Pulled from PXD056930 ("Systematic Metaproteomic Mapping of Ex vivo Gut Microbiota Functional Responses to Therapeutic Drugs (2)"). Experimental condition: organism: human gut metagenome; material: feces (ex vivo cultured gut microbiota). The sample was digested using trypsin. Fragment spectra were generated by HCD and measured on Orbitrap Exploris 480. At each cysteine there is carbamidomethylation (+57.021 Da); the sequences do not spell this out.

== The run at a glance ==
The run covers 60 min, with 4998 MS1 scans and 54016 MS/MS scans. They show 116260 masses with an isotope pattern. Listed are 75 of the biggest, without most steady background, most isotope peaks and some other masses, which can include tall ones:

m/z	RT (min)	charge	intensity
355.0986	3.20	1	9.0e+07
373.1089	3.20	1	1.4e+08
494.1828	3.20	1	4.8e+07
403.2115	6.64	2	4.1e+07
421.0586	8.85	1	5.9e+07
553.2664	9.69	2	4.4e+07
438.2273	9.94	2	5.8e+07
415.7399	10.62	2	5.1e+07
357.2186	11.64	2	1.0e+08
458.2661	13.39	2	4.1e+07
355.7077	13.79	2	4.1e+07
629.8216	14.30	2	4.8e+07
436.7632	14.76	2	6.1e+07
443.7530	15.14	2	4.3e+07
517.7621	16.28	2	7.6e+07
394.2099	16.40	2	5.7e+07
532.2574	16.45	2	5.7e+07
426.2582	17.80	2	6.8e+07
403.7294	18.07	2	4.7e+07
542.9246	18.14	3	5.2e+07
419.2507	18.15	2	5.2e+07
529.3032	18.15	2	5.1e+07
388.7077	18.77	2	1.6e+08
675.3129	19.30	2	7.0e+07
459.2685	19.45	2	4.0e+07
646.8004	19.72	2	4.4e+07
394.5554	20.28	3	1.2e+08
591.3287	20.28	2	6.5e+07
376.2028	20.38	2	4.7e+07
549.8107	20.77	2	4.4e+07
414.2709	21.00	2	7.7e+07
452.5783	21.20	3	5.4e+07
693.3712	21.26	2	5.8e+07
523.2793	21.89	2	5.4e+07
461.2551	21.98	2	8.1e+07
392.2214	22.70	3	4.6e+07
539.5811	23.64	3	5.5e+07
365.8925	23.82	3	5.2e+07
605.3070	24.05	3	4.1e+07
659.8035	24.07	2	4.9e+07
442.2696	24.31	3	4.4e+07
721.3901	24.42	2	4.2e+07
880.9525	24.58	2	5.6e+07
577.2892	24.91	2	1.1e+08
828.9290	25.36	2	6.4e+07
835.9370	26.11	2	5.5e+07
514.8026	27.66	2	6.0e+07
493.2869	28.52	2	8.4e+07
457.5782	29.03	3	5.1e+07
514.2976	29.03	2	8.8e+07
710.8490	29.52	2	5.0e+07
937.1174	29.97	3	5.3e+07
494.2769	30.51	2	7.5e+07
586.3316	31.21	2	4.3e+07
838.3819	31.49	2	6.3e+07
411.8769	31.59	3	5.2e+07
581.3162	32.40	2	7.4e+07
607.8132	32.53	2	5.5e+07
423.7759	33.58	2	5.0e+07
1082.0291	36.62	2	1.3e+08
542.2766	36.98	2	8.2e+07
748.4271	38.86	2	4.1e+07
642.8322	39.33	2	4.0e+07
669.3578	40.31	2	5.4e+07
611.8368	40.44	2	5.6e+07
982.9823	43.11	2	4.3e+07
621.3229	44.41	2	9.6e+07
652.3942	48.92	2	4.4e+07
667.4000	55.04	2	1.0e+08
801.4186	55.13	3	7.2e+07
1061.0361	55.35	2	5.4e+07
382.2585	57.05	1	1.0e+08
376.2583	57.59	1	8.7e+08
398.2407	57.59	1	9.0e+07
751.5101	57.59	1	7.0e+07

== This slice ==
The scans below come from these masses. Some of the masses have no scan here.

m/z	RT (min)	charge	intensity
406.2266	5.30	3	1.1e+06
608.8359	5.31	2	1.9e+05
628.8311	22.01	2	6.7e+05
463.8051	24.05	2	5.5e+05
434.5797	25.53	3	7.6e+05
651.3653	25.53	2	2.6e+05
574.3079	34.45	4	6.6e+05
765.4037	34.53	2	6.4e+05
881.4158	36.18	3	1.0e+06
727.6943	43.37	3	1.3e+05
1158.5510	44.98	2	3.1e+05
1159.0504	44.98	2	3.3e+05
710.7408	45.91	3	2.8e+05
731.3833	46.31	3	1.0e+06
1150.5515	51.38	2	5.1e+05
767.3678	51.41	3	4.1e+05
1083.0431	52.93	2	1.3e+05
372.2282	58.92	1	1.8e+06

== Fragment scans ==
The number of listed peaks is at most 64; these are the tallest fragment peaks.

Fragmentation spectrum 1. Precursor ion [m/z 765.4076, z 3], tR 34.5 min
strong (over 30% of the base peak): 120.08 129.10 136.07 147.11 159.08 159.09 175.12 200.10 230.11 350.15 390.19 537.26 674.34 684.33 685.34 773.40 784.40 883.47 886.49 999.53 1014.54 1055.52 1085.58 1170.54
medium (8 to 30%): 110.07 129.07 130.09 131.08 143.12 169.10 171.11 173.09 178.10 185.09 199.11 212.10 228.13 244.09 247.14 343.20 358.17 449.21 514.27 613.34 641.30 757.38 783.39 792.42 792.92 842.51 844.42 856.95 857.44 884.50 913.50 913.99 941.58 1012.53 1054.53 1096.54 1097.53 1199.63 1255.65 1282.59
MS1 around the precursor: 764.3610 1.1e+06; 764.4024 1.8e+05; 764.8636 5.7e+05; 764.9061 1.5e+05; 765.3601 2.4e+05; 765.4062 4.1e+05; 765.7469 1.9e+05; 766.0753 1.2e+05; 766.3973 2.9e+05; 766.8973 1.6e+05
Sequences that fit:
- VGNPTIEGATVTATVLSHGRGEK (probable)
Fragment assignments: [(129.10, "a2"), (147.11, "y1"), (883.47, "y8"), (856.95, "y17^2"), (110.07, "H immonium"), (792.92, "y16^2 13C"), (130.09, "y1-NH3"), (1012.53, "y20^2"), (792.42, "y16^2"), (913.50, "y18^2"), (1255.65, "y12")]
Probably co-isolated: SAATNAQLVAEDIAR, charge 2, m/z 765.40; its peaks: b2 159.08, y1 175.12, b3 230.11, y6 674.34, b8 757.38, y7 773.40, y8 886.49, y9 1014.54, y10 1085.58, y11 1199.63

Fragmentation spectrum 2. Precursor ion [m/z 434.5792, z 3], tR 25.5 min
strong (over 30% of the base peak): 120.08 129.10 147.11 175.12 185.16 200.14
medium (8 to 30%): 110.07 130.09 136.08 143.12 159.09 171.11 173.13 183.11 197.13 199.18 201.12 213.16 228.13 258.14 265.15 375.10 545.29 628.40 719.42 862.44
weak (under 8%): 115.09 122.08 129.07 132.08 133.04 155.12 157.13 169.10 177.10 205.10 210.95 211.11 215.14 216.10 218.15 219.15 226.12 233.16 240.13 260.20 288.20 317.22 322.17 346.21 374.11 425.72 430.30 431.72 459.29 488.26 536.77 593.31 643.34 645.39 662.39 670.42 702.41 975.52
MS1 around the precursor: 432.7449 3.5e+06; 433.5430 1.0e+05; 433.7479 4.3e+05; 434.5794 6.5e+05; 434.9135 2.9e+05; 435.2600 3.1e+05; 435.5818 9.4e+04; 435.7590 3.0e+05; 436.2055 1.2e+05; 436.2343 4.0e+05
Sequences that fit:
- VLNLCDKLAQK (confident)
Fragment assignments: [(129.10, "y1-H2O"), (147.11, "y1"), (185.16, "a2"), (130.09, "y1-NH3"), (862.44, "y7"), (213.16, "b2"), (258.14, "y2-NH3"), (545.29, "y9^2"), (431.72, "y7^2"), (346.21, "y3"), (702.41, "y6"), (488.26, "y8^2"), (459.29, "y4"), (133.04, "C(cam) immonium"), (975.52, "y8"), (593.31, "y10-NH3^2"), (536.77, "y9-NH3^2")]

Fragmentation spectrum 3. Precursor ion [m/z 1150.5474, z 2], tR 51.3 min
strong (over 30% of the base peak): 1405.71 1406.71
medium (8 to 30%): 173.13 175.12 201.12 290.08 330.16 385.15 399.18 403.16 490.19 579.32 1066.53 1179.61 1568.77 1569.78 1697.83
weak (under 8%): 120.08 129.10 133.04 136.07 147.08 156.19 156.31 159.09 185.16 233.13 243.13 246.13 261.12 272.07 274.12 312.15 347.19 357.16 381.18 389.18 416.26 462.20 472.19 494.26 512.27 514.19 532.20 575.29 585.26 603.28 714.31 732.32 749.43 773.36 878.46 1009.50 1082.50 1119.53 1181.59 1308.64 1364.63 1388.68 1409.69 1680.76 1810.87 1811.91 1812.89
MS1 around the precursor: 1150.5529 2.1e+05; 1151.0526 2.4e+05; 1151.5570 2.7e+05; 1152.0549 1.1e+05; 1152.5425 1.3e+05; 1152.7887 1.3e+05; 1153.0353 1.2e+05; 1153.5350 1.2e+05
Sequences that fit:
- SIECIEYPELGMEAVYQIR (confident)
Fragment assignments: [(1406.71, "y12 13C"), (1405.71, "y12"), (1569.78, "y13 13C"), (1568.77, "y13"), (1697.83, "y14"), (1066.53, "y9"), (403.16, "internal-IEC"), (201.12, "b2"), (173.13, "a2"), (290.08, "internal-EC"), (330.16, "b3"), (490.19, "b4"), (1179.61, "y10"), (175.12, "y1"), (579.32, "y4"), (385.15, "internal-IEC-H2O"), (136.07, "Y immonium"), (312.15, "b3-H2O"), (732.32, "b6"), (274.12, "internal-CI"), (749.43, "y6"), (246.13, "internal-CI-CO"), (472.19, "b4-H2O"), (243.13, "internal-IE"), (416.26, "y3"), (585.26, "b5-H2O"), (133.04, "C(cam) immonium"), (603.28, "b5"), (575.29, "a5"), (272.07, "internal-EC-H2O"), (714.31, "b6-H2O"), (1388.68, "y12-NH3"), (1308.64, "y11"), (878.46, "y7"), (462.20, "a4"), (1810.87, "y15"), (532.20, "internal-ECIE"), (233.13, "internal-YP-CO"), (1009.50, "y8"), (1680.76, "y14-NH3"), (261.12, "internal-YP")]

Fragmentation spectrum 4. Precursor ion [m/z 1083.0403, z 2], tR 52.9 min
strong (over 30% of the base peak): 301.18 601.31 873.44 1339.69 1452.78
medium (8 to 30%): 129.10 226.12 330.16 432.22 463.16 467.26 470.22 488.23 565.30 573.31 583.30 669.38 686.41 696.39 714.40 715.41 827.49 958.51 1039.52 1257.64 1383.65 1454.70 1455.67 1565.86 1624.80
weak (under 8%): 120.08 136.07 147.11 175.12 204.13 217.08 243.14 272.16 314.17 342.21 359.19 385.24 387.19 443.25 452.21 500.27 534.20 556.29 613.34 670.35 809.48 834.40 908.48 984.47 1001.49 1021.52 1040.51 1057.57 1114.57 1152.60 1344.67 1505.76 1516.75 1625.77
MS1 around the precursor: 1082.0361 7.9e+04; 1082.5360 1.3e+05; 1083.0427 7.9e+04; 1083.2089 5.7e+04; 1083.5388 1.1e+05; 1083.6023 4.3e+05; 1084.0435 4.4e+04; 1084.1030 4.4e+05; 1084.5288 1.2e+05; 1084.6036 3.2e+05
Sequences that fit:
- NKVCFTASPNLVAAVEDAMK (probable)
Fragment assignments: [(129.10, "y1-H2O"), (226.12, "b2-NH3"), (1257.64, "y12"), (120.08, "F immonium"), (147.11, "y1"), (243.14, "b2"), (1516.75, "y15"), (1344.67, "y13"), (342.21, "b3"), (834.40, "y8")]
Probably co-isolated: TGLSELILPQLQPGSSIMPGK, charge 2, m/z 1083.60; its peaks: y2 204.13, b3 272.16, y3 301.18, b4 359.19, y4 432.22, b5 488.23, b6 601.31, b7 714.40, y9 873.44, y13 1339.69, y14 1452.78, y15 1565.86

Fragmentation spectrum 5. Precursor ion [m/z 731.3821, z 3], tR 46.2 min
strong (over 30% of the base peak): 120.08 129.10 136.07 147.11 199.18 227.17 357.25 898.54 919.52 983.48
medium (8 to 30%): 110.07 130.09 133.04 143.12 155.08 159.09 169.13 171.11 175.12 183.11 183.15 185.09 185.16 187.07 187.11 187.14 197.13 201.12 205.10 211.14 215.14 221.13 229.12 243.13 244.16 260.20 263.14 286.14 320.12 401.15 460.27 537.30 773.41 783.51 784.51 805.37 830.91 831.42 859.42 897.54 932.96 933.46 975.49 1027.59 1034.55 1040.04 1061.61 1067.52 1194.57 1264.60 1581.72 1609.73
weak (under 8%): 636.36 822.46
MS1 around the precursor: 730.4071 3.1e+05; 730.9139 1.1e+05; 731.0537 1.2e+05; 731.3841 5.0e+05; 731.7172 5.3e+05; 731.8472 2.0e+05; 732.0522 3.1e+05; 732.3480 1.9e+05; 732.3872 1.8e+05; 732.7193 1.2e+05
Sequences that fit:
- IITFGPRPQDFFACNAPIK (confident)
Fragment assignments: [(199.18, "a2"), (120.08, "F immonium"), (983.48, "y17^2"), (129.10, "y1-H2O"), (147.11, "y1"), (357.25, "y3"), (227.17, "b2"), (859.42, "y15^2"), (933.46, "y16^2 13C"), (130.09, "y1-NH3"), (932.96, "y16^2"), (260.20, "y2"), (133.04, "C(cam) immonium"), (830.91, "y14^2"), (1067.52, "y9")]

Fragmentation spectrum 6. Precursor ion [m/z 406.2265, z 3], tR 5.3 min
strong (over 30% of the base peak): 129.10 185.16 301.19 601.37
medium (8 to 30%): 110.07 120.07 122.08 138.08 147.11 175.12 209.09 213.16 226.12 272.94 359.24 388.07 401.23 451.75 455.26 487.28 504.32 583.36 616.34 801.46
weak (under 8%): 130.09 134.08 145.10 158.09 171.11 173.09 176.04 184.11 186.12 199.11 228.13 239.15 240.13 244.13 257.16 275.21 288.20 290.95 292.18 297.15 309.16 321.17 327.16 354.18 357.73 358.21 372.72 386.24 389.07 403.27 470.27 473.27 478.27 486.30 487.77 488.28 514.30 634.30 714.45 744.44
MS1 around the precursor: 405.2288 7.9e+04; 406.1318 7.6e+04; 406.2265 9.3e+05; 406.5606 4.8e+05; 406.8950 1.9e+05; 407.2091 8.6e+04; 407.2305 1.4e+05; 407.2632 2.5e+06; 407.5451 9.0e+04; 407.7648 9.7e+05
Sequences that fit:
- DKATGKEQAIR (confident)
Fragment assignments: [(175.12, "y1"), (616.34, "y5"), (451.75, "y8^2"), (801.46, "y7"), (226.12, "b2-H2O"), (359.24, "y3"), (401.23, "y7^2"), (372.72, "y6^2"), (470.27, "y4-NH3"), (297.15, "b3-H2O"), (478.27, "y9-H2O^2"), (288.20, "y2"), (244.13, "b2"), (744.44, "y6"), (158.09, "y1-NH3")]

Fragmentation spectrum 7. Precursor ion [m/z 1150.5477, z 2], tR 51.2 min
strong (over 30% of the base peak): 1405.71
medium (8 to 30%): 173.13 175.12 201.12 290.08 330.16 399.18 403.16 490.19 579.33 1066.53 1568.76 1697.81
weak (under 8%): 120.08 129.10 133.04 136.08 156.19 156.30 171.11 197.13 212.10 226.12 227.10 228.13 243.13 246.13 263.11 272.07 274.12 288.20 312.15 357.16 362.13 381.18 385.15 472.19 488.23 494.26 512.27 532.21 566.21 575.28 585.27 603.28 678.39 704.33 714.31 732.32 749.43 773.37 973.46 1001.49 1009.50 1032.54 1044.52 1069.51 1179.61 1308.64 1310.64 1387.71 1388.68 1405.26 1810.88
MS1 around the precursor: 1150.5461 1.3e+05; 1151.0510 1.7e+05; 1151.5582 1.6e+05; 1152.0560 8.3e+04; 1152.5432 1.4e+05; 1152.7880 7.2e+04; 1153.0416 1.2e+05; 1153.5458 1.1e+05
Same precursor as scan 3 and at about the same time. The peaks in common include that scan's y8, y9, y10, y11, y12, y13, y14 and y15.
Sequences that fit:
- SIECIEYPELGMEAVYQIR (confident)
Fragment assignments: [(1405.71, "y12"), (1066.53, "y9"), (1568.76, "y13"), (1697.81, "y14"), (403.16, "internal-IEC"), (173.13, "a2"), (201.12, "b2"), (290.08, "internal-EC"), (490.19, "b4"), (175.12, "y1"), (579.33, "y4"), (330.16, "b3"), (1179.61, "y10"), (749.43, "y6"), (136.08, "Y immonium"), (274.12, "internal-CI"), (312.15, "b3-H2O"), (246.13, "internal-CI-CO"), (243.13, "internal-IE"), (532.21, "internal-ECIE"), (385.15, "internal-IEC-H2O"), (678.39, "y5"), (1810.88, "y15"), (1308.64, "y11"), (1388.68, "y12-NH3"), (585.27, "b5-H2O"), (472.19, "b4-H2O"), (133.04, "C(cam) immonium"), (272.07, "internal-EC-H2O"), (732.32, "b6"), (171.11, "internal-LG"), (1387.71, "y12-H2O"), (1009.50, "y8"), (714.31, "b6-H2O"), (288.20, "y2"), (603.28, "b5"), (227.10, "internal-PE"), (575.28, "a5")]

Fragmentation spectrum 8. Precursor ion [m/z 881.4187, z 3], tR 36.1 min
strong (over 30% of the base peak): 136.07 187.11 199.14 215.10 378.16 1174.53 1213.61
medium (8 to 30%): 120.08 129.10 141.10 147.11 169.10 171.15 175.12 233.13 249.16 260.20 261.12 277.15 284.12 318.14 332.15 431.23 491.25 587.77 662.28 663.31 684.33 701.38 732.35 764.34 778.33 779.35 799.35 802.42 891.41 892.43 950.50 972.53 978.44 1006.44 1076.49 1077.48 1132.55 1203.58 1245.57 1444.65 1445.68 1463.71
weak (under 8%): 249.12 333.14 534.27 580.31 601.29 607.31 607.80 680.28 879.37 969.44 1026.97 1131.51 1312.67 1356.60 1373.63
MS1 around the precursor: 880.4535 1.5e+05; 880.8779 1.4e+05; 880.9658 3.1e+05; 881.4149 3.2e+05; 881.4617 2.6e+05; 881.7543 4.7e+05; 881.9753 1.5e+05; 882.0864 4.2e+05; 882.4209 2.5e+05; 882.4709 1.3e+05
Sequences that fit:
- DVYLVDYSDKAQAPADIDECNLK (confident)
Fragment assignments: [(136.07, "Y immonium"), (378.16, "b3"), (1174.53, "y10"), (187.11, "a2"), (215.10, "b2"), (129.10, "y1-H2O"), (491.25, "b4"), (1245.57, "y11"), (1077.48, "y9"), (249.16, "internal-YL-CO"), (587.77, "y10^2"), (778.33, "y6"), (1006.44, "y8"), (277.15, "internal-YL"), (147.11, "y1"), (891.41, "y7"), (284.12, "internal-PAD"), (663.31, "y5"), (169.10, "internal-AP"), (332.15, "y5^2"), (141.10, "internal-AP-CO"), (1444.65, "y13"), (1076.49, "y19^2"), (260.20, "y2"), (534.27, "y4"), (1356.60, "y12-NH3"), (1373.63, "y12"), (969.44, "y17^2")]
Probably co-isolated: VVVPYACGLTPTNEIK, charge 2, m/z 880.97; its peaks: b2 199.14, y6 701.38, y7 802.42, y9 972.53, y10 1132.55, y13 1463.71

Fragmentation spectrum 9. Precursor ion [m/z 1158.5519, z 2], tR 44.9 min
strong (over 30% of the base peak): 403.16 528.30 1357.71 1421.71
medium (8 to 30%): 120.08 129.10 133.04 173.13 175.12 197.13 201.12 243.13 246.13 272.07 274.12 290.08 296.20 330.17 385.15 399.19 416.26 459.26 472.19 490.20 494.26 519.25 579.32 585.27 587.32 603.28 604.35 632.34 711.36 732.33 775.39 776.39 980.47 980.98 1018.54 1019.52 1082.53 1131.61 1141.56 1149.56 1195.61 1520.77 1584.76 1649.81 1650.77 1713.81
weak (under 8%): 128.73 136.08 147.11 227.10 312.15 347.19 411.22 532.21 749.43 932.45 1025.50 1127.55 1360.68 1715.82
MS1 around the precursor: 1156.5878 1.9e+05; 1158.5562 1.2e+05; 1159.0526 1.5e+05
Relative to scan 7, this peptide measures about 16.01 Da heavier. Recurring here: that scan's b2, b3, b4, b5, b6, y1, y4 and y6. Shifted by that mass: scan 7's y8 to 1025.50, y9 to 1082.53, y10 to 1195.61, y12 to 1421.71, y13 to 1584.76.
Sequences that fit:
- SIECIEYPELGM(+15.99)EAVYQIR (confident)
Fragment assignments: [(1357.71, "y12-CH4SO"), (1421.71, "y12"), (403.16, "internal-IEC"), (201.12, "b2"), (1584.76, "y13"), (1520.77, "y13-CH4SO"), (173.13, "a2"), (1082.53, "y9"), (330.17, "b3"), (1713.81, "y14"), (579.32, "y4"), (490.20, "b4"), (175.12, "y1"), (1649.81, "y14-CH4SO"), (385.15, "internal-IEC-H2O"), (1131.61, "y10-CH4SO"), (1195.61, "y10"), (133.04, "C(cam) immonium"), (711.36, "y12^2"), (603.28, "b5"), (416.26, "y3"), (732.33, "b6"), (585.27, "b5-H2O"), (472.19, "b4-H2O"), (532.21, "internal-ECIE"), (312.15, "b3-H2O"), (136.08, "Y immonium"), (749.43, "y6"), (1025.50, "y8")]

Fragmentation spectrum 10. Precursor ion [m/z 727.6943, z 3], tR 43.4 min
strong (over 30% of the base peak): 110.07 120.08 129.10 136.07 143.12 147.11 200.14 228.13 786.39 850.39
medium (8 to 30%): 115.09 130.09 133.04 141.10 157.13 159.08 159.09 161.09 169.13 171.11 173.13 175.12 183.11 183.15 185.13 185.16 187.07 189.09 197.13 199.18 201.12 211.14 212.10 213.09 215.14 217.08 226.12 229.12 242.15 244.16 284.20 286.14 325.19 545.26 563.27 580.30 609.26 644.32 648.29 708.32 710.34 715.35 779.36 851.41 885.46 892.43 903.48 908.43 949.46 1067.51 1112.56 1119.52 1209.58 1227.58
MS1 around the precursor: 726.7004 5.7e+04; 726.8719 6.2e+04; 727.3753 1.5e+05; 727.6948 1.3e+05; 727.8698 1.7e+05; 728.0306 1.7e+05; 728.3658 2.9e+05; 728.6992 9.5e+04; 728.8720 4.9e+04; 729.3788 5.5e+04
Sequences that fit:
- NKVCFTASPNLVAAVEDAM(+15.99)K (probable)
Fragment assignments: [(120.08, "F immonium"), (129.10, "y1-H2O"), (147.11, "y1"), (850.39, "y8"), (908.43, "b8"), (226.12, "b2-NH3"), (130.09, "y1-NH3"), (1119.52, "b10"), (325.19, "b3-NH3"), (133.04, "C(cam) immonium"), (609.26, "y5"), (708.32, "y6"), (242.15, "internal-VAA"), (949.46, "y9"), (779.36, "y7"), (284.20, "internal-LVA")]

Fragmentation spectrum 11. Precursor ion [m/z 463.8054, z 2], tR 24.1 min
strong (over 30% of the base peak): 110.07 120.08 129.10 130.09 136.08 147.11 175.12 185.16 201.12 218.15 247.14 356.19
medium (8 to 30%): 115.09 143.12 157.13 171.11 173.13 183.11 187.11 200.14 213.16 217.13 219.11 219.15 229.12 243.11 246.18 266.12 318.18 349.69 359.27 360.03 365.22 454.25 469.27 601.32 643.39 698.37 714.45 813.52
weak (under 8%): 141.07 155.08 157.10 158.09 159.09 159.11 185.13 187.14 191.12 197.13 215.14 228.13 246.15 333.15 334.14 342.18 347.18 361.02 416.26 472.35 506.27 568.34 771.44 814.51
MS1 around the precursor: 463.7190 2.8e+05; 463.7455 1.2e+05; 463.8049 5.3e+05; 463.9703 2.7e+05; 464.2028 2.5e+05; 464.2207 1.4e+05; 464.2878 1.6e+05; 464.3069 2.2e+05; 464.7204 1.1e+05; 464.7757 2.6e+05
Sequences that fit:
- IVNQLIVK (confident)
Fragment assignments: [(129.10, "y1-H2O"), (147.11, "y1"), (185.16, "a2"), (130.09, "y1-NH3"), (356.19, "internal-NQL"), (714.45, "y6"), (813.52, "y7"), (246.18, "y2"), (213.16, "b2"), (469.27, "internal-NQLI"), (359.27, "y3"), (342.18, "internal-VNQ"), (472.35, "y4"), (568.34, "b5")]

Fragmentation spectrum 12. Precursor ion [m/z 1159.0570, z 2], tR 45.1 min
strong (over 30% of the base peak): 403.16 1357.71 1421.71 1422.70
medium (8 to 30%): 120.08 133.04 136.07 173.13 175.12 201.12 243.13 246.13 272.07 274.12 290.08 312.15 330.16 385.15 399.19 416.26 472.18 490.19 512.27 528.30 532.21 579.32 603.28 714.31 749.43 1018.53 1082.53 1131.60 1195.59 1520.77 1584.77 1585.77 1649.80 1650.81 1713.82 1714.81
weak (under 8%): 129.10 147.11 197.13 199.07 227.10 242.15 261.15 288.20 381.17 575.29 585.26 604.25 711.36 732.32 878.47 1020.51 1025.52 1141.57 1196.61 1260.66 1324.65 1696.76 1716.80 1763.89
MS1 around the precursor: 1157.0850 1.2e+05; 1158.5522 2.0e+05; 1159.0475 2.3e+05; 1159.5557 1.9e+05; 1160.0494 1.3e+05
Sequences that fit:
- SIECIEYPELGM(+15.99)EAVYQIR picked at isotope +1 (confident)
Fragment assignments: [(1422.70, "y12 13C"), (1357.71, "y12-CH4SO"), (1421.71, "y12"), (403.16, "internal-IEC"), (201.12, "b2"), (1650.81, "y14-CH4SO 13C"), (1520.77, "y13-CH4SO"), (1585.77, "y13 13C"), (173.13, "a2"), (330.16, "b3"), (490.19, "b4"), (175.12, "y1"), (1018.53, "y9-CH4SO"), (579.32, "y4"), (1082.53, "y9"), (1649.80, "y14-CH4SO"), (1713.82, "y14"), (1584.77, "y13"), (312.15, "b3-H2O"), (472.18, "b4-H2O"), (385.15, "internal-IEC-H2O"), (749.43, "y6"), (416.26, "y3"), (714.31, "b6-H2O"), (136.07, "Y immonium"), (603.28, "b5"), (532.21, "internal-ECIE"), (133.04, "C(cam) immonium"), (585.26, "b5-H2O"), (711.36, "y12^2"), (732.32, "b6"), (288.20, "y2"), (878.47, "y7"), (575.29, "a5"), (1696.76, "y14-NH3"), (1324.65, "y11"), (1025.52, "y8"), (1260.66, "y11-CH4SO")]

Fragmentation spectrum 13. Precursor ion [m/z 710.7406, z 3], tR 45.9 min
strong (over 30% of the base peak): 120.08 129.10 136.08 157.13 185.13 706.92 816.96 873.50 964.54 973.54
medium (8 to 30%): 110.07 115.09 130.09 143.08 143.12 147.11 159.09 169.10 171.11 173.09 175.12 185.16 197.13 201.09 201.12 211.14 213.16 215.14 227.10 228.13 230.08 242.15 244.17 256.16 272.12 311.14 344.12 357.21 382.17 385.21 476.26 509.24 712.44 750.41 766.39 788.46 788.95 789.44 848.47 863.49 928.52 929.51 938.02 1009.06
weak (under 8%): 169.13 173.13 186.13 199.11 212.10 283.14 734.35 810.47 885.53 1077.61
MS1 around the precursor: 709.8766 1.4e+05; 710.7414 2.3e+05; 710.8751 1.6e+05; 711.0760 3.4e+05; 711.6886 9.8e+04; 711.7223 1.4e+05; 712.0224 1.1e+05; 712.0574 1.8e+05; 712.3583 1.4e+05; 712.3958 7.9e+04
Sequences that fit:
- LAAEIGYPLVVRPSYVLGGR (confident)
Fragment assignments: [(816.96, "y15^2"), (185.13, "b2"), (873.50, "y16^2"), (706.92, "y13^2"), (973.54, "y18^2"), (136.08, "Y immonium"), (157.13, "a2"), (964.54, "y18-H2O^2"), (185.16, "internal-LV-CO"), (201.09, "internal-AE"), (385.21, "b4"), (938.02, "y17^2"), (256.16, "b3"), (175.12, "y1"), (928.52, "b9"), (788.46, "y14^2"), (1009.06, "y19^2"), (143.12, "internal-IG-CO"), (272.12, "internal-AAE"), (171.11, "internal-IG"), (211.14, "internal-PL"), (213.16, "internal-LV"), (848.47, "y8"), (228.13, "internal-LGG"), (115.09, "internal-AA-CO"), (143.08, "internal-AA"), (357.21, "a4"), (929.51, "y17-NH3^2"), (173.09, "internal-AE-CO")]

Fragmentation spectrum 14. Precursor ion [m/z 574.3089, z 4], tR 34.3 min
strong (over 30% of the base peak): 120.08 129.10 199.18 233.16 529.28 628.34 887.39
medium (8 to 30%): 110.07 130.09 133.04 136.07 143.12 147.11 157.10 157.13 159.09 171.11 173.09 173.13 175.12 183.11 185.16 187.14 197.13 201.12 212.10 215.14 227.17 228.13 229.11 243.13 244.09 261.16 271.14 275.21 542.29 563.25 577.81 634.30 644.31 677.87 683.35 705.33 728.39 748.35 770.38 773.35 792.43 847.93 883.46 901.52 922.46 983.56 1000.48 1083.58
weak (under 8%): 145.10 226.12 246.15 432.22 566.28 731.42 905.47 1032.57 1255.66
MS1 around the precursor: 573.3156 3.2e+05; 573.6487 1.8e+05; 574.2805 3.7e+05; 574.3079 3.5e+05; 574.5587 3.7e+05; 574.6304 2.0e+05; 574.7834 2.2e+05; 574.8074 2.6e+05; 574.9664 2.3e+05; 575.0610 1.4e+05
The same neutral mass as scan 1, in a different charge state and at about the same time. Shared peaks include that scan's y1, y8, y12 and y16^2.
Sequences that fit:
- VGNPTIEGATVTATVLSHGRGEK (confident)
Fragment assignments: [(129.10, "a2"), (628.34, "y12^2"), (147.11, "y1"), (770.38, "y7"), (883.46, "y8"), (110.07, "H immonium"), (577.81, "y11^2"), (677.87, "y13^2"), (542.29, "y10^2"), (1083.58, "y10"), (157.10, "b2"), (728.39, "y14^2"), (683.35, "y6"), (847.93, "y17-H2O^2"), (130.09, "y1-NH3"), (922.46, "b10-H2O"), (792.43, "y16^2"), (271.14, "b3"), (1255.66, "y12")]

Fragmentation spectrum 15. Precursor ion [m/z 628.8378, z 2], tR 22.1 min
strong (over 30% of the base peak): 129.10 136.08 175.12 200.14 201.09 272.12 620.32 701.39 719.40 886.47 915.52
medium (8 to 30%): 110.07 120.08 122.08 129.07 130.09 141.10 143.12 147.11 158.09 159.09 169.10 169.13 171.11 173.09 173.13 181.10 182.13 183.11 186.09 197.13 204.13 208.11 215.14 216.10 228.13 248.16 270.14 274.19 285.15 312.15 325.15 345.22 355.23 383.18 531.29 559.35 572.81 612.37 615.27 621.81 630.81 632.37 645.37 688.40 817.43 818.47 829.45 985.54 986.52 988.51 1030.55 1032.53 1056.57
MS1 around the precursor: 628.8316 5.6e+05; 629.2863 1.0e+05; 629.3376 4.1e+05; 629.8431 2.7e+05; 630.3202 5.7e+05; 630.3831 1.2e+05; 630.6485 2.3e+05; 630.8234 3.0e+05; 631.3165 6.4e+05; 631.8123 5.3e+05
Sequences that fit:
- AEAVGQAVGEAVR (probable)
Fragment assignments: [(886.47, "y9"), (201.09, "b2"), (272.12, "b3"), (175.12, "y1"), (620.32, "parent-NH3^2"), (701.39, "y7"), (531.29, "y5"), (173.09, "a2"), (228.13, "internal-AVG"), (985.54, "y10"), (1056.57, "y11"), (829.45, "y8"), (274.19, "y2"), (158.09, "y1-NH3"), (285.15, "internal-VGQ"), (345.22, "y3")]
Probably co-isolated: QPSQEELSIAR, charge 2, m/z 629.33; its peaks: y5 559.35, y6 688.40, y7 817.43, y9 1032.53

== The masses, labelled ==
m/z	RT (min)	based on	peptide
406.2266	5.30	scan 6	DKATGKEQAIR
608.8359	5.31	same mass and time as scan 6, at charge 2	DKATGKEQAIR
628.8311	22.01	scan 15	AEAVGQAVGEAVR
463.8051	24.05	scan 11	IVNQLIVK
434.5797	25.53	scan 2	VLNLCDKLAQK
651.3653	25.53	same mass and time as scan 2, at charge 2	VLNLCDKLAQK
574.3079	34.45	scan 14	VGNPTIEGATVTATVLSHGRGEK
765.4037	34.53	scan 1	VGNPTIEGATVTATVLSHGRGEK
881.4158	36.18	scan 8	DVYLVDYSDKAQAPADIDECNLK
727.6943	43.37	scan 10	NKVCFTASPNLVAAVEDAM(+15.99)K
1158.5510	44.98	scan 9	SIECIEYPELGM(+15.99)EAVYQIR
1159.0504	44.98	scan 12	SIECIEYPELGM(+15.99)EAVYQIR picked at isotope +1
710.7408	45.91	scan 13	LAAEIGYPLVVRPSYVLGGR
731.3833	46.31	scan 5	IITFGPRPQDFFACNAPIK
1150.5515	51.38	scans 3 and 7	SIECIEYPELGMEAVYQIR
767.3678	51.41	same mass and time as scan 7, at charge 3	SIECIEYPELGMEAVYQIR
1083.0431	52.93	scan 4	NKVCFTASPNLVAAVEDAMK
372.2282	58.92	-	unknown